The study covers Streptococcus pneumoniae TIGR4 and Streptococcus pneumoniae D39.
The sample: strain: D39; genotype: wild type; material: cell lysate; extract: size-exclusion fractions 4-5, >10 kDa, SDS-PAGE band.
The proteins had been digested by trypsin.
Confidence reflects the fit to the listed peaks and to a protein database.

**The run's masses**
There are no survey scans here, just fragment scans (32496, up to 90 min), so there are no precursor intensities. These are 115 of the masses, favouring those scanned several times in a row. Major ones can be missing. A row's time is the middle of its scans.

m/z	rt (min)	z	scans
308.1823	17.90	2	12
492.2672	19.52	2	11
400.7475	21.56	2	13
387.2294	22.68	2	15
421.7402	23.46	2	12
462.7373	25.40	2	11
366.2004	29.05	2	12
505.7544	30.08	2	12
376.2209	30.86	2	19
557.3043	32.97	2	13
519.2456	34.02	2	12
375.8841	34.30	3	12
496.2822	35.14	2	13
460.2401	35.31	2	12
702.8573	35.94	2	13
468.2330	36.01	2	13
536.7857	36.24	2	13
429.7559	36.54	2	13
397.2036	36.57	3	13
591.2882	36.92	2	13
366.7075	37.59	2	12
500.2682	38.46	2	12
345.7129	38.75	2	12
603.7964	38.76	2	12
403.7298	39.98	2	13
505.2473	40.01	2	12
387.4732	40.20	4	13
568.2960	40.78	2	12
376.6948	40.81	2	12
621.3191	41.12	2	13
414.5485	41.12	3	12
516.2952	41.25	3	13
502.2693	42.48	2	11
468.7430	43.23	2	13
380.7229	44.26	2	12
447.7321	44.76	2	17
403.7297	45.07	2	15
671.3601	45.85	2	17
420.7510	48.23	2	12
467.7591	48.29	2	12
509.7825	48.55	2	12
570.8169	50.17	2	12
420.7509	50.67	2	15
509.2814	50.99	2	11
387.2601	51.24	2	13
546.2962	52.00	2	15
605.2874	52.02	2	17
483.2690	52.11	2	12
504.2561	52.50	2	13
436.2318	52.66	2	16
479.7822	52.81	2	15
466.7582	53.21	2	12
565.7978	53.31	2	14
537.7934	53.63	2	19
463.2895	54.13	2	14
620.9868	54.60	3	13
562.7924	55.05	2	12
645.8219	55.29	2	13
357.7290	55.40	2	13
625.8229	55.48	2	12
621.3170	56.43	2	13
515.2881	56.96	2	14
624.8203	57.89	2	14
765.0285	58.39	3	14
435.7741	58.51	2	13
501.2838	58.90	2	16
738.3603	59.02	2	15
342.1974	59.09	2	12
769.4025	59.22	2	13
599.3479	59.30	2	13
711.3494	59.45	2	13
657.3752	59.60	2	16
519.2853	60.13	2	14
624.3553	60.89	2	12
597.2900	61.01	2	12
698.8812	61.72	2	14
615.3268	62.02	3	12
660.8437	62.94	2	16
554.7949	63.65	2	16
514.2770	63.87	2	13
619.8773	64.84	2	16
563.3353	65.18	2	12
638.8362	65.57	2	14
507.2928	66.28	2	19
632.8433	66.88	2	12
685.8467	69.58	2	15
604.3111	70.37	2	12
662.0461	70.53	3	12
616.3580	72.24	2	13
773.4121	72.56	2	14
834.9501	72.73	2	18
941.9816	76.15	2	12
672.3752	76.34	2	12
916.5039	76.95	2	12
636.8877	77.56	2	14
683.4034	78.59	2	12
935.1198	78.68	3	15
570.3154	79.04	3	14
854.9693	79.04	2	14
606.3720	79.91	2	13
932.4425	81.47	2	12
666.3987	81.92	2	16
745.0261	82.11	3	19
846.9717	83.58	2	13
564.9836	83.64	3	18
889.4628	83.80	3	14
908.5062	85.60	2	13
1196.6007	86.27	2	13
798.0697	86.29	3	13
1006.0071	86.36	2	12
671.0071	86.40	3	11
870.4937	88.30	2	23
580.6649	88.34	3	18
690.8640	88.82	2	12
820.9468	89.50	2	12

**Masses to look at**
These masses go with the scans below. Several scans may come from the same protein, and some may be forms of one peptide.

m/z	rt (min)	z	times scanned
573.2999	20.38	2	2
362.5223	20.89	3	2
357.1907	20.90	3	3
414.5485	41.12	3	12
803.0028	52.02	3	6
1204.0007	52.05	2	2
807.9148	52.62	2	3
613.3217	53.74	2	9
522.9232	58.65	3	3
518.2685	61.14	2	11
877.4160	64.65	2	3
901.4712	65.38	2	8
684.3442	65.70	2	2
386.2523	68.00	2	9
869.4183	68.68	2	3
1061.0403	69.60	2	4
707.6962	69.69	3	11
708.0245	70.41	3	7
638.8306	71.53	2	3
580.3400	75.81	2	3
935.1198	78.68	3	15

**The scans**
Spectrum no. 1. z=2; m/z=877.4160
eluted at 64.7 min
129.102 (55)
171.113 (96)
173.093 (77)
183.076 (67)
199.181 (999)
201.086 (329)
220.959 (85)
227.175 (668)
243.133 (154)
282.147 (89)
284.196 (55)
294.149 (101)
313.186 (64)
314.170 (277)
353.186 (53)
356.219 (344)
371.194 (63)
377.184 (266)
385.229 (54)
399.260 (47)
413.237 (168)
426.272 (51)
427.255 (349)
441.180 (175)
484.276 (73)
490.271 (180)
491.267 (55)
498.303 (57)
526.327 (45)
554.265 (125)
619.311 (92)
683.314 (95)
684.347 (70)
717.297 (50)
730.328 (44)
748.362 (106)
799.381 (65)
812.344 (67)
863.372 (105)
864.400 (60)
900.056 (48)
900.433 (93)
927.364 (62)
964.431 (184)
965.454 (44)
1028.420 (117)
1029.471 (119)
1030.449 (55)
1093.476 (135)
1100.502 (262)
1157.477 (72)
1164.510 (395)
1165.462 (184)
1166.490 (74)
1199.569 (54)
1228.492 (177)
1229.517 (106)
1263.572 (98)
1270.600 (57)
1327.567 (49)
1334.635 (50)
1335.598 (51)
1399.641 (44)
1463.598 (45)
Interpreted peaks:
y1-18 129.102
int. AV 171.113
int. EA-28 173.093
int. EA-18 183.076
a2 199.181
int. EA 201.086
b2 227.175
int. IE 243.133
y2 294.149
int. IEA 314.170
b3 356.219
int. EAVA 371.194
y3-64 377.184
a4 399.260
int. IEAV 413.237
b4 427.255
y3 441.180
y4-64 490.271
b5 526.327
y4 554.265
y5-64 619.311
y5 683.314
y6 812.344
y7 927.364
y8-64 964.431
y8 1028.420
y9 1157.477
y10-64 1164.510
y10 1228.492
y11-64 1263.572
y11 1327.567
Peptide matches: {"LIEAVAETDEELM[Oxidation]M[Oxidation]K": "secure"}

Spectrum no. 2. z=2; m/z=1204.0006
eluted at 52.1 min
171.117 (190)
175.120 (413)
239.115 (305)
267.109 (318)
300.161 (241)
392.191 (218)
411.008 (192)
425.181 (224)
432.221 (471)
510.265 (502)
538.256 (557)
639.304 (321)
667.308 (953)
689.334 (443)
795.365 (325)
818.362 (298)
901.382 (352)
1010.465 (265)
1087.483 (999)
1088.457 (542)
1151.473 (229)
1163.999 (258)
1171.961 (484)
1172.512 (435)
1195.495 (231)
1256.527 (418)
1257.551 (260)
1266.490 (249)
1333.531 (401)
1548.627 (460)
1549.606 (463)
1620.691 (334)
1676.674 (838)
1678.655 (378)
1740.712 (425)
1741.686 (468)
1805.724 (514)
Interpreted peaks:
y1 175.120
b3 300.161
int. GETH 425.181
y3 432.221
a5 510.265
b5 538.256
b6 667.308
y5 689.334
b8 795.365
y6 818.362
b10 1010.465
y8-64 1087.483
y8 1151.473
precursor-17^2+ 1195.495
b12 1256.527
y9 1266.490
y14 1740.712
Peptide matches: {"IGETHEGASQMDWM[Oxidation]EQEQER": "secure"}

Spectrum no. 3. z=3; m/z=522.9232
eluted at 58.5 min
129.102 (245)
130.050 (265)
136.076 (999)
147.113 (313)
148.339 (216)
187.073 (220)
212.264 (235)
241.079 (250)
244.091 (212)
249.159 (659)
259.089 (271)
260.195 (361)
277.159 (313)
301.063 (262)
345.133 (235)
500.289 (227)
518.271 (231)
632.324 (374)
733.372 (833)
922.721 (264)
Interpreted peaks:
y1-18 129.102
imm Y 136.076
y1 147.113
int. EG 187.073
int. NE 244.091
a2 249.159
y2 260.195
y5 632.324
y6 733.372
Peptide matches: {"YLEGEEITNEELK": "probable"}

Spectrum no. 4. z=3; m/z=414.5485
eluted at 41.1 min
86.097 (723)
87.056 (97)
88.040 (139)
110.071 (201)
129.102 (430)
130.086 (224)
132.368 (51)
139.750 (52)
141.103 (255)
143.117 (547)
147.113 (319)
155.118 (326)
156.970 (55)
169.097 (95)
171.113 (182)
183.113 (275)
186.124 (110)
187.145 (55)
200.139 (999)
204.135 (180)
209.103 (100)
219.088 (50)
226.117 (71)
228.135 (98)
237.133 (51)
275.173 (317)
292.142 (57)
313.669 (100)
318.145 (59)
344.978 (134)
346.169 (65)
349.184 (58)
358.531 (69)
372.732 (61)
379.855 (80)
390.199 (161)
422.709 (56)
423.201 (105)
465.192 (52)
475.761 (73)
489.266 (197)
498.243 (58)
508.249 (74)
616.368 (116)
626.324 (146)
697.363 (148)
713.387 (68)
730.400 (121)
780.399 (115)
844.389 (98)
Interpreted peaks:
imm L/I 86.097
a1 87.056
imm D 88.040
imm H 110.071
y1-18 129.102
y1-17 130.086
int. IG-28 143.117
y1 147.113
int. IG 171.113
y2-18 186.124
a2 200.139
y2 204.135
int. AH 209.103
b2 228.135
int. HV 237.133
y3 275.173
y6^2+ 313.669
y7^2+ 349.184
y4 390.199
y8^2+ 422.709
int. AHVD 423.201
y5 489.266
y6 626.324
y7 697.363
y8-64 780.399
y8 844.389
Peptide matches: {"NIGIM[Oxidation]AHVDAGK": "secure"}

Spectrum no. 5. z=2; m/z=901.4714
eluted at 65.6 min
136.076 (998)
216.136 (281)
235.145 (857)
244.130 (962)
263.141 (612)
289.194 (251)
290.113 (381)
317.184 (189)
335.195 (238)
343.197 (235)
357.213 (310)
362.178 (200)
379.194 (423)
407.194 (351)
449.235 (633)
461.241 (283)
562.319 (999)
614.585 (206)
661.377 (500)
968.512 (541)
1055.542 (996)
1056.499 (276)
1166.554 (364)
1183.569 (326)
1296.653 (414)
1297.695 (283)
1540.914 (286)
Interpreted peaks:
imm Y 136.076
y2-18 216.136
a2 235.145
int. SGV 244.130
b2 263.141
y3-18 317.184
y3 335.195
int. SGVL 357.213
b4 407.194
y4 449.235
y5 562.319
y9 968.512
y10 1055.542
Peptide matches: {"VYSGVLQSGSYVLNTSK": "secure"}

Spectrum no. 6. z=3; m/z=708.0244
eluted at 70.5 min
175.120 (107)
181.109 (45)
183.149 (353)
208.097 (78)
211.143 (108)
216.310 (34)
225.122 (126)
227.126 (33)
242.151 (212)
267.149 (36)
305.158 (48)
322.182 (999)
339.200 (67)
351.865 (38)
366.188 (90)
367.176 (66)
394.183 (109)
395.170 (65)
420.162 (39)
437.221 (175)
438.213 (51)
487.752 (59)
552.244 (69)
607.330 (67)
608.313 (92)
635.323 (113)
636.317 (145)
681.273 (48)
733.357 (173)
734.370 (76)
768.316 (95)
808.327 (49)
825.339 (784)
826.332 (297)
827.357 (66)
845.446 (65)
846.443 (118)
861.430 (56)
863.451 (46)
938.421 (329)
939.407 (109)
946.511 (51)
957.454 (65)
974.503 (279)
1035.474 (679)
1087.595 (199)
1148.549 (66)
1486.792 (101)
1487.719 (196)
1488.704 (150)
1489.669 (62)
Interpreted peaks:
y1 175.120
int. PI-28 183.149
int. PI 211.143
b2-17 225.122
b2 242.151
y2-17 305.158
y2 322.182
int. PIQ 339.200
int. AN[Deamidated]AH 395.170
y3 437.221
b9^2+ 487.752
y4 552.244
a6 608.313
b6 636.317
y5 681.273
b7 733.357
y6 768.316
y7 825.339
b8 846.443
y8 938.421
a9 946.511
b9 974.503
y9 1035.474
b10 1087.595
y10 1148.549
Peptide matches: {"LQAN[Deamidated]AHPIQLPIGSEDDFR": "probable"}

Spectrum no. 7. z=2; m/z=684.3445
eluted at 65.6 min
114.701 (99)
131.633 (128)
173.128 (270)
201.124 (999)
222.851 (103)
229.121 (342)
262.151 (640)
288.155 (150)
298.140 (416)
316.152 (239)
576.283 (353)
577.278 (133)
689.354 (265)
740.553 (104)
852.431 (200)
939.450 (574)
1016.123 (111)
Interpreted peaks:
a2 201.124
b2 229.121
y2 262.151
a3 288.155
b3-18 298.140
b3 316.152
y5 576.283
y6 689.354
y7 852.431
y8 939.450
Peptide matches: {"DISLSYLAQDSR": "secure"}

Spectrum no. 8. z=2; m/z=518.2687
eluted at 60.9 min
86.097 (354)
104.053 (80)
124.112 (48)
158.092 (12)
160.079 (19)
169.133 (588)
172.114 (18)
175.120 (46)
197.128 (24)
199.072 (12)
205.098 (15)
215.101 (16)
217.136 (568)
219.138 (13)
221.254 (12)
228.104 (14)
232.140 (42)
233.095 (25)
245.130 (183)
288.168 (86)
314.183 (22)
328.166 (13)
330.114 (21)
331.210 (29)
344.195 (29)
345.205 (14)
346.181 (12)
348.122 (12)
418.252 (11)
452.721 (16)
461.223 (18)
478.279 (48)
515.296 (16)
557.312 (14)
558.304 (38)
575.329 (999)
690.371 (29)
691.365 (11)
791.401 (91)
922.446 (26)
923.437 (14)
Interpreted peaks:
imm L/I 86.097
imm M 104.053
y1-17 158.092
y1 175.120
a2 217.136
y2 232.140
int. MT 233.095
b2 245.130
y5^2+ 288.168
y3-17 314.183
b3-18 328.166
int. MTD-18 330.114
y3 331.210
int. PFV 344.195
b3 346.181
int. MTD 348.122
y8-18^2+ 452.721
y4 478.279
y5-17 558.304
y5 575.329
y7 791.401
y8 922.446
Peptide matches: {"IMTDPFVGR": "secure"}

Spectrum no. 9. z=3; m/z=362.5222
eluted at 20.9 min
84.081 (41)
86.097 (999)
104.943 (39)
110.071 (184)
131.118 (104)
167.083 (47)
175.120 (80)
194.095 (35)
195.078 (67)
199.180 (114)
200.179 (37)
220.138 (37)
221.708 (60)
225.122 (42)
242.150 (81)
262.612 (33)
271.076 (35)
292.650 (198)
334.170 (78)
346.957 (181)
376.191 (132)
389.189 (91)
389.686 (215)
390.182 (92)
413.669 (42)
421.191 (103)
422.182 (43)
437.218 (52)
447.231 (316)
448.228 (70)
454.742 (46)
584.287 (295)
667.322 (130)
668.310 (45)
Interpreted peaks:
imm L/I 86.097
imm H 110.071
y1 175.120
a2 199.180
int. LQ 242.150
y5^2+ 292.650
y3 376.191
int. LQM[Oxidation] 389.189
y7-18^2+ 421.191
y4 447.231
y5 584.287
y6-64 667.322
Peptide matches: {"ILQM[Oxidation]HANSR": "probable"}

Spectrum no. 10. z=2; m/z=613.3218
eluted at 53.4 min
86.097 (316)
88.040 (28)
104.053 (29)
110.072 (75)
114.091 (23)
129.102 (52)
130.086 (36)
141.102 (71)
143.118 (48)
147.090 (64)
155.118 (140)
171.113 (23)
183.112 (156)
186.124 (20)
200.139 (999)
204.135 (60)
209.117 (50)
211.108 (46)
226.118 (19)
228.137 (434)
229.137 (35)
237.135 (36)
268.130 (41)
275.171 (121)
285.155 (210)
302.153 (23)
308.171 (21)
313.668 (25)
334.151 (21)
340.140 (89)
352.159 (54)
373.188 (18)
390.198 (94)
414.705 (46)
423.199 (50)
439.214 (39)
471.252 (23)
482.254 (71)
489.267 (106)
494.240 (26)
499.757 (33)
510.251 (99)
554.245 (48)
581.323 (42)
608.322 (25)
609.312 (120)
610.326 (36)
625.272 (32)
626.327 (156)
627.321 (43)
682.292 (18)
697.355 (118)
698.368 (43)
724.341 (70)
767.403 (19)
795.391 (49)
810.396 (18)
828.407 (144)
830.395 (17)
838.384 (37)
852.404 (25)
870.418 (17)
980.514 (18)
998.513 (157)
Relative to scan 4, this peptide measures about 15.99 Da lighter. Shared peaks include that scan's b2, y2, y3, y4, y5, y6, y6^2+ and y7. Shifted by that mass, divided by the ion's charge: that scan's y8 to 828.407, y8^2+ to 414.705.
Interpreted peaks:
imm L/I 86.097
imm D 88.040
imm M 104.053
imm H 110.072
y1-18 129.102
y1-17 130.086
int. IG-28 143.118
int. IG 171.113
y2-18 186.124
a2 200.139
y2 204.135
b2-17 211.108
b2 228.137
int. HV 237.135
b3-17 268.130
y3 275.171
b3 285.155
int. GIM 302.153
int. AHV 308.171
y6^2+ 313.668
int. HVD 352.159
int. GIMA 373.188
y4 390.198
y8^2+ 414.705
int. AHVD 423.199
int. MAHV 439.214
y9^2+ 471.252
y5 489.267
y10^2+ 499.757
y6-18 608.322
y6 626.327
y7 697.355
y8-18 810.396
y8 828.407
y10-18 980.514
y10 998.513
Peptide matches: {"NIGIMAHVDAGK": "secure"}

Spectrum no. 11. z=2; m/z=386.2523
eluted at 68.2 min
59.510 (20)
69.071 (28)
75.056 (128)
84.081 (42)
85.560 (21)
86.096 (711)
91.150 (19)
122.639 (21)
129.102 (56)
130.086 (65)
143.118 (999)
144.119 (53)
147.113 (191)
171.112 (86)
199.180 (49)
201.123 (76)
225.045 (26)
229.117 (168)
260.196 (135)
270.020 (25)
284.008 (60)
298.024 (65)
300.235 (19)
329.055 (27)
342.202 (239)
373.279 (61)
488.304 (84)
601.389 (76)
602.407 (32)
Interpreted peaks:
imm K-17 84.081
imm L/I 86.096
y1-18 129.102
y1-17 130.086
a2 143.118
a2 M+1 144.119
y1 147.113
b2 171.112
int. ID-28 201.123
int. ID 229.117
y2 260.196
int. IID 342.202
y3 373.279
y4 488.304
y5 601.389
Peptide matches: {"GIIDLIK": "probable"}

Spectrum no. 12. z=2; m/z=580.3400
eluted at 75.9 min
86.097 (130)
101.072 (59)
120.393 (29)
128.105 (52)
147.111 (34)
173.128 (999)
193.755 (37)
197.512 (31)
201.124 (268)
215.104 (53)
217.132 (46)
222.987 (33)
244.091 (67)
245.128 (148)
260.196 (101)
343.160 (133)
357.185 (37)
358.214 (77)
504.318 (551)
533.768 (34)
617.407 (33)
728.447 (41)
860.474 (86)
Interpreted peaks:
imm L/I 86.097
imm Q 101.072
y1 147.111
a2 173.128
b2 201.124
int. PF-28 217.132
int. DQ 244.091
int. PF 245.128
y2 260.196
int. VDQ 343.160
int. IPF 358.214
y4 504.318
y5 617.407
y6-17 728.447
y7 860.474
Peptide matches: {"SIVDQIPFIK": "secure"}

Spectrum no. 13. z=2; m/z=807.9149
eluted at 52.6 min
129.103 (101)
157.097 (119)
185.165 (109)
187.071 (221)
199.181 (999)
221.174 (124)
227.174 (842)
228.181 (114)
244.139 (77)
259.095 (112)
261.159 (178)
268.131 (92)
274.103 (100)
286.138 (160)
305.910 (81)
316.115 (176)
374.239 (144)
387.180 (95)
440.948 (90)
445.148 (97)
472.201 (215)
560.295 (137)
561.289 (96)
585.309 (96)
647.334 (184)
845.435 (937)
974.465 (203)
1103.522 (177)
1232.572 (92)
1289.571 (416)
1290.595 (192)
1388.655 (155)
Interpreted peaks:
y1-18 129.103
int. VG 157.097
int. GE 187.071
a2 199.181
b2 227.174
y2 261.159
int. VGE-18 268.131
int. SGE 274.103
int. VGE 286.138
int. GEE 316.115
y3 374.239
int. PTSGE 472.201
y5 560.295
y6 647.334
y8 845.435
y9 974.465
y10 1103.522
y11 1232.572
y12 1289.571
y13 1388.655
Peptide matches: {"ILVGEEEPTSGEINK": "secure"}

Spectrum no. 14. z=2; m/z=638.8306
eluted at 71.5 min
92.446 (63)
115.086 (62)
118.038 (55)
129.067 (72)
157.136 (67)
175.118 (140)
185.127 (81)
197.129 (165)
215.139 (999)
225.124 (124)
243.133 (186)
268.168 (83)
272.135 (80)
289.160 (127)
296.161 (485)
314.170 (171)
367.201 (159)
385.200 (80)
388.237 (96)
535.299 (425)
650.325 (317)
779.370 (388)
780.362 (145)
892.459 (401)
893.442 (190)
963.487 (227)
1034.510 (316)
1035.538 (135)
Interpreted peaks:
y1 175.118
int. IA 185.127
a2 215.139
b2-18 225.124
b2 243.133
y2-17 272.135
y2 289.160
b3-18 296.161
b3 314.170
b4-18 367.201
y3 388.237
y4 535.299
y5 650.325
y6 779.370
y7 892.459
y8 963.487
y9 1034.510
Peptide matches: {"EIAALEDFVNR": "secure"}

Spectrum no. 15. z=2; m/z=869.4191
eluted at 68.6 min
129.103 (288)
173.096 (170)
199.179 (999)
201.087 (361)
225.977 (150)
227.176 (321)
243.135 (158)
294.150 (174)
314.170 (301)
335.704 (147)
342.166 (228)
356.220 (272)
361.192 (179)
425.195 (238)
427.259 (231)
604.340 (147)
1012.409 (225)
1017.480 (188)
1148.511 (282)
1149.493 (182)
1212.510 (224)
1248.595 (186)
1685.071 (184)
Against scan 1, this peptide measures about 15.99 Da lighter. Shared peaks include scan 1's b2, b3, b4 and y2. Moved by the same mass: scan 1's y3 to 425.195, y10 to 1212.510.
Interpreted peaks:
y1-18 129.103
a2 199.179
int. EA 201.087
b2 227.176
int. IE 243.135
y2 294.150
b3 356.220
y3-64 361.192
y3 425.195
b4 427.259
y10 1212.510
Peptide matches: {"LIEAVAETDEELMM[Oxidation]K": "favoured", "LIEAVAETDEELM[Oxidation]MK": "outside chance"}

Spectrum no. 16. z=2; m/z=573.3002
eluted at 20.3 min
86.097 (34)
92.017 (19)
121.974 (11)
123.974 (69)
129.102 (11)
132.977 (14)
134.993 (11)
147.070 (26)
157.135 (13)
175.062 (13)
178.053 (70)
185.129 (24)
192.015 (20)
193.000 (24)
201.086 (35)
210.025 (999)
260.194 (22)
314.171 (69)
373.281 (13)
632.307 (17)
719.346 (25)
Interpreted peaks:
imm L/I 86.097
a2 157.135
b2 185.129
b3 314.171
y6 632.307
y7 719.346
Peptide matches: {"IAELSGGQNTR": "probable"}

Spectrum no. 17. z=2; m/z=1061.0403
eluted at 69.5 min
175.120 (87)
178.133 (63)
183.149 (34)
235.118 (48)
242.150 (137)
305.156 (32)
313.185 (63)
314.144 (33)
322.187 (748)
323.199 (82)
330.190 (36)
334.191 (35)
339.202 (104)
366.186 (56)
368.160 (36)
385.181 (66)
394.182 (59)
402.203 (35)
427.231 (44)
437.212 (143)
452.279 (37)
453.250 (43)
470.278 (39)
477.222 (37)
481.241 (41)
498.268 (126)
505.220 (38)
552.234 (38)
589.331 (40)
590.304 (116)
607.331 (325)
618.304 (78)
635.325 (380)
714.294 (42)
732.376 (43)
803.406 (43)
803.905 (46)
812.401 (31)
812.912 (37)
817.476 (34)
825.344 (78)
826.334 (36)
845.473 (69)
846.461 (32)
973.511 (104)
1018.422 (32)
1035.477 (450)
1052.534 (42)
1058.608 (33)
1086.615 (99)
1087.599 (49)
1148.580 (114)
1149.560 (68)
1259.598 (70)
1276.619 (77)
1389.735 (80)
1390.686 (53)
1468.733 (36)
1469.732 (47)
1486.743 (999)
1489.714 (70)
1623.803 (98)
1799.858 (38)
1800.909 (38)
Relative to scan 6, the neutral mass is about 0.99 Da lighter. Shared peaks include that scan's b2, y1, y2, y3, y4, y7 and y9. Moved by the same mass: scan 6's b6 to 635.325, b7 to 732.376, b8 to 845.473, b9 to 973.511, b10 to 1086.615.
Interpreted peaks:
y1 175.120
int. HP 235.118
b2 242.150
y2-17 305.156
b3 313.185
int. QAN 314.144
y2 322.187
int. PIQ 339.202
int. QANA 385.181
int. ANAH 394.182
b4 427.231
y3 437.212
b5-17 481.241
b5 498.268
y4 552.234
a6 607.331
b6-17 618.304
b6 635.325
b7 732.376
y14-18^2+ 803.406
y14-17^2+ 803.905
y14^2+ 812.401
y7 825.344
b8 845.473
b9 973.511
y9 1035.477
precursor-17^2+ 1052.534
a10 1058.608
b10 1086.615
y10 1148.580
y11-17 1259.598
y11 1276.619
y13-18 1468.733
y13-17 1469.732
y13 1486.743
y14 1623.803
b17 1799.858
Peptide matches: {"LQANAHPIQLPIGSEDDFR": "secure"}

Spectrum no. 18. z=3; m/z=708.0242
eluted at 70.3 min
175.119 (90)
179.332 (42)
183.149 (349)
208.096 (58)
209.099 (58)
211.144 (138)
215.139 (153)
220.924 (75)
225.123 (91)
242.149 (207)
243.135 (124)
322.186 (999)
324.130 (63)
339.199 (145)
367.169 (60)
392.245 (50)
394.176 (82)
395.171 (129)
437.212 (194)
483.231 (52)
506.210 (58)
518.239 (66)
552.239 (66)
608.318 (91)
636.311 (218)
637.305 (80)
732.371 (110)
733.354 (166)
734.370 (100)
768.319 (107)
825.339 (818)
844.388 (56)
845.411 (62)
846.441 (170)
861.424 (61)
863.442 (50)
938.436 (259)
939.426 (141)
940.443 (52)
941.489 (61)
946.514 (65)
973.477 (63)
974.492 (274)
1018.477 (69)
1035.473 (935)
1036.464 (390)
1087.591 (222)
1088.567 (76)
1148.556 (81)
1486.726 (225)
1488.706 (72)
The same precursor as scan 6 and at about the same time. The peaks in common include scan 6's y2, y3, y4, y6, y7, y8, y9 and y10.
Interpreted peaks:
y1 175.119
int. PI-28 183.149
int. PI 211.144
b2-17 225.123
b2 242.149
y2 322.186
int. N[Deamidated]AH 324.130
y3 437.212
y9^2+ 518.239
y4 552.239
a6 608.318
b6 636.311
b7 733.354
y6 768.319
y7 825.339
b8 846.441
y8 938.436
a9 946.514
b9 974.492
y9 1035.473
b10 1087.591
y10 1148.556
y13 1486.726
Peptide matches: {"LQAN[Deamidated]AHPIQLPIGSEDDFR": "probable", "LQ[Deamidated]ANAHPIQLPIGSEDDFR": "outside chance"}

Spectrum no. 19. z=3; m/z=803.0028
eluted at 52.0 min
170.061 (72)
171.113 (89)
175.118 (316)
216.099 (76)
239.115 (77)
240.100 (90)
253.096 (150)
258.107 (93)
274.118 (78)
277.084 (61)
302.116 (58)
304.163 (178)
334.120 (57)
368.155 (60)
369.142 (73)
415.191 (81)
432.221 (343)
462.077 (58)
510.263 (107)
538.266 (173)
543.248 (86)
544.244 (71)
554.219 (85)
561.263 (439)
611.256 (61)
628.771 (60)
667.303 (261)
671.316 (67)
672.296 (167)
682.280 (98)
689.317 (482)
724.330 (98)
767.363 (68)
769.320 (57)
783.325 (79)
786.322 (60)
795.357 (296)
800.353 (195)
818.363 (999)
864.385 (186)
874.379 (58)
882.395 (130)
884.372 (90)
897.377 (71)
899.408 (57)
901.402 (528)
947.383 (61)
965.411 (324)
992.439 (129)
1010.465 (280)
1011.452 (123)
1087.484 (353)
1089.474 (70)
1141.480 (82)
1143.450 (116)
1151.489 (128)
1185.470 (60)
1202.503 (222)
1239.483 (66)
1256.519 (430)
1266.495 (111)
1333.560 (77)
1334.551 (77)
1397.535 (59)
The same neutral mass as scan 2, at another charge and at about the same time. The peaks in common include that scan's b8, b10, b12, y1, y3, y6, y8 and y9.
Interpreted peaks:
b2 171.113
y1 175.118
int. SQ 216.099
int. TH 239.115
int. EQ-18 240.100
int. EQ 258.107
int. DW-28 274.118
int. M[Oxidation]E 277.084
int. DW 302.116
y2 304.163
int. WM[Oxidation] 334.120
int. ETH 368.155
y3-17 415.191
y3 432.221
b5 538.266
y4-18 543.248
y4-17 544.244
y4 561.263
b12^2+ 628.771
b6 667.303
y5-18 671.316
y5-17 672.296
y5 689.317
b7 724.330
a8 767.363
b14-18^2+ 786.322
b8 795.357
y6-18 800.353
y6 818.363
b9-18 864.385
b9 882.395
y7-64 901.402
y7-18 947.383
y7 965.411
b10-18 992.439
b10 1010.465
y8-64 1087.484
b11 1141.480
y8 1151.489
y9-64 1202.503
b12-17 1239.483
b12 1256.519
y9 1266.495
y10 1397.535
Peptide matches: {"IGETHEGASQMDWM[Oxidation]EQEQER": "secure"}

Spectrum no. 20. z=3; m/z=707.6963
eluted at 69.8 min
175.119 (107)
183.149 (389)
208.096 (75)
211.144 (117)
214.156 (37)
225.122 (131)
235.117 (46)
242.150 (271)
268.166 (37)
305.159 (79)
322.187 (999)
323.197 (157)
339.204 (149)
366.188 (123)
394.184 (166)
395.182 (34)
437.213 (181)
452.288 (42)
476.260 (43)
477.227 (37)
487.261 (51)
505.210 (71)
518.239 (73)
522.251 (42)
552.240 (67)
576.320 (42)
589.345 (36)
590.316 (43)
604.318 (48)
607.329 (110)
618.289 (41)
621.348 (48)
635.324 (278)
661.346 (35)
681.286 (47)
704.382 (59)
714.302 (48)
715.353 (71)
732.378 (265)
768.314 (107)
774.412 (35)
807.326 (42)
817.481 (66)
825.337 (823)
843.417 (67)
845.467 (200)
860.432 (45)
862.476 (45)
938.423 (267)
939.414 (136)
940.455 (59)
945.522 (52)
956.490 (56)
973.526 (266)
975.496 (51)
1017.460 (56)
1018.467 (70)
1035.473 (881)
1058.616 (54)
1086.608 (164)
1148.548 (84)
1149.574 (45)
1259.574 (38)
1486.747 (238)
The same neutral mass as scan 17, in a different charge state and at about the same time. Recurring here: that scan's b10, y1, y2, y3, y4, y7, y9 and y13.
Interpreted peaks:
y1 175.119
int. PI-28 183.149
int. PI 211.144
a2 214.156
b2-17 225.122
int. HP 235.117
b2 242.150
int. PIG 268.166
y2-17 305.159
y2 322.187
int. PIQ 339.204
int. ANAH 394.184
y3 437.213
int. PIQL 452.288
int. HPIQ 476.260
b9^2+ 487.261
y9^2+ 518.239
y4 552.240
a6 607.329
b6-17 618.289
b6 635.324
y5 681.286
a7 704.382
b7-17 715.353
b7 732.378
y6 768.314
y7-18 807.326
y7 825.337
b8 845.467
y8 938.423
y17^2+ 940.455
a9 945.522
b9-17 956.490
b9 973.526
y9-18 1017.460
y9-18 M+1 1018.467
y9 1035.473
a10 1058.616
b10 1086.608
y10 1148.548
y11-17 1259.574
y13 1486.747
Peptide matches: {"LQANAHPIQLPIGSEDDFR": "secure"}

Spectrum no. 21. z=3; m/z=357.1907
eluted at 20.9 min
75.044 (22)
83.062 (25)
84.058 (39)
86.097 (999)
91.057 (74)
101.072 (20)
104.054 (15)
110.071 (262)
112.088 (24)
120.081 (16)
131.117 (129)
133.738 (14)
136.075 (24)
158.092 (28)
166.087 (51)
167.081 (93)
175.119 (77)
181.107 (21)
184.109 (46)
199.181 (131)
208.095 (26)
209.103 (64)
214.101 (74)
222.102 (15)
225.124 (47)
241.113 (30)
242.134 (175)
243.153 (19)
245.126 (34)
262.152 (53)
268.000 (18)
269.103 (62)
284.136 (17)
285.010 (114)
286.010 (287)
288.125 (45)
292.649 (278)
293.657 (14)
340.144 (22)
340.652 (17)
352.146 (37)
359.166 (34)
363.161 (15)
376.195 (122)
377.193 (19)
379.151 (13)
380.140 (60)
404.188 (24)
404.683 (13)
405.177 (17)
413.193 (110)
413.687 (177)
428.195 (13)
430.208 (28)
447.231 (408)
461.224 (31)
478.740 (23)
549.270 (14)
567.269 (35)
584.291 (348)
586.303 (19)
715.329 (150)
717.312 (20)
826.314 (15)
Compared with scan 9, the neutral mass is about 15.99 Da lighter. Shared peaks include scan 9's y1, y3, y4, y5 and y5^2+.
Interpreted peaks:
imm L/I 86.097
imm Q 101.072
imm M 104.054
imm H 110.071
imm R-17 112.088
y1-17 158.092
y1 175.119
int. HA-28 181.107
a2 199.181
int. HA 209.103
y2-17 245.126
y2 262.152
y5-17^2+ 284.136
y5^2+ 292.649
int. MHA 340.144
y3-17 359.166
y3 376.195
y7-18^2+ 413.193
y7-17^2+ 413.687
y4-17 430.208
y4 447.231
y8^2+ 478.740
y5-17 567.269
y5 584.291
y6 715.329
Peptide matches: {"ILQMHANSR": "secure"}

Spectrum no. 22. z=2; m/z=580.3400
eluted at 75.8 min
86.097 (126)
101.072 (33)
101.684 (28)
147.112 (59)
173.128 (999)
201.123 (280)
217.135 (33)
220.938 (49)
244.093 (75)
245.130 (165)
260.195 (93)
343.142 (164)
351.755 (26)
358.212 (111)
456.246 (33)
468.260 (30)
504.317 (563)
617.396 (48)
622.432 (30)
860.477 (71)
The same precursor as scan 12 and at about the same time. Shared peaks include scan 12's b2, y1, y2, y4, y5 and y7.
Interpreted peaks:
imm L/I 86.097
imm Q 101.072
y1 147.112
a2 173.128
b2 201.123
int. DQ 244.093
y2 260.195
int. IPF 358.212
int. IVDQ 456.246
y4 504.317
y5 617.396
y7 860.477
Peptide matches: {"SIVDQIPFIK": "secure"}

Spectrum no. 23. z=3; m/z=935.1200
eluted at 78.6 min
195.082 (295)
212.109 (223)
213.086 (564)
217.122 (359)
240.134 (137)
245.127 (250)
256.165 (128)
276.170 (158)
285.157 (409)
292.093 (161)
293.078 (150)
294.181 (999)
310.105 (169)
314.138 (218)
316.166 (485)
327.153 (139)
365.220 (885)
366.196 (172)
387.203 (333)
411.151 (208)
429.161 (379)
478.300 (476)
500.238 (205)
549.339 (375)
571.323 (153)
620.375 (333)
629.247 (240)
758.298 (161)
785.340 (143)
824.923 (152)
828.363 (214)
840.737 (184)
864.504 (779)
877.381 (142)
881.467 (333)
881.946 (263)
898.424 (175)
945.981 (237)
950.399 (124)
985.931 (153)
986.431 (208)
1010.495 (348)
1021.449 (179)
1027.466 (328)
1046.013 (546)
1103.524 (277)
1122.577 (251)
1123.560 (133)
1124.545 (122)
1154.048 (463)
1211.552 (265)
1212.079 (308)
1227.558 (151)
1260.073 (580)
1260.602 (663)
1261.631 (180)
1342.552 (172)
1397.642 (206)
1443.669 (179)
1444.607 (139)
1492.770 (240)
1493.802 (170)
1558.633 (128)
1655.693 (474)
Interpreted peaks:
int. AAL 256.165
y2-18 276.170
b3 285.157
y2 294.181
int. PFA 316.166
y3 365.220
int. PFAA 387.203
int. PDTD 429.161
y4 478.300
y5 549.339
int. PFAALA 571.323
y6 620.375
y15^2+ 824.923
y8 864.504
y16^2+ 881.467
y17^2+ 945.981
y18^2+ 1010.495
y19^2+ 1046.013
y20^2+ 1103.524
y10 1122.577
y21^2+ 1154.048
y22^2+ 1211.552
Peptide matches: {"GINPDTDAEEIRPASDEEPFAALAFK": "secure"}

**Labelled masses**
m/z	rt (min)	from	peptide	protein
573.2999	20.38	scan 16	IAELSGGQNTR	ABC transporter, ATP-binding protein (A0A0H2ZQ80)
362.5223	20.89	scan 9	ILQM[Oxidation]HANSR	fusA
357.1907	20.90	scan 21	ILQMHANSR	fusA
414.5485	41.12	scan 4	NIGIM[Oxidation]AHVDAGK	fusA
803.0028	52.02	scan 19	IGETHEGASQMDWM[Oxidation]EQEQER	fusA
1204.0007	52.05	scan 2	IGETHEGASQMDWM[Oxidation]EQEQER	fusA
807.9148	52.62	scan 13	ILVGEEEPTSGEINK	ABC transporter, ATP-binding protein (A0A0H2ZQ80)
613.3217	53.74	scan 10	NIGIMAHVDAGK	fusA
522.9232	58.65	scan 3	YLEGEEITNEELK	fusA
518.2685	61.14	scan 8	IMTDPFVGR	fusA
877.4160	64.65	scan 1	LIEAVAETDEELM[Oxidation]M[Oxidation]K	fusA
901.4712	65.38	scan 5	VYSGVLQSGSYVLNTSK	fusA
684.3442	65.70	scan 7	DISLSYLAQDSR	ABC transporter, ATP-binding protein (A0A0H2ZQ80)
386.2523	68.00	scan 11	GIIDLIK	fusA
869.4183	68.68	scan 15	LIEAVAETDEELMM[Oxidation]K (site uncertain)	fusA
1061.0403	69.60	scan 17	LQANAHPIQLPIGSEDDFR	fusA
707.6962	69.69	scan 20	LQANAHPIQLPIGSEDDFR	fusA
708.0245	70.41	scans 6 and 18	LQAN[Deamidated]AHPIQLPIGSEDDFR	fusA
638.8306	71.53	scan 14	EIAALEDFVNR	ABC transporter, ATP-binding protein (A0A0H2ZQ80)
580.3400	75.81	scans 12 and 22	SIVDQIPFIK	ABC transporter, ATP-binding protein (A0A0H2ZQ80)
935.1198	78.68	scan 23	GINPDTDAEEIRPASDEEPFAALAFK	fusA

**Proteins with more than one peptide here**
- Scans 1, 2, 3, 4, 5, 6, 8, 9, 10, 11, 15, 17, 18, 19, 20, 21 and 23: 10 peptides of Elongation factor G (fusA, Q04MH7). These scans cover residues 12-23, 40-59, 155-180, 214-241, 289-323, 329-345 and 354-362 of its 693 residues.
- Scans 7, 12, 13, 14, 16 and 22: 5 peptides of ABC transporter, ATP-binding protein (SPD_0998, A0A0H2ZQ80). These scans cover residues 48-62, 65-76, 160-170, 268-278 and 371-380 of its 633 residues.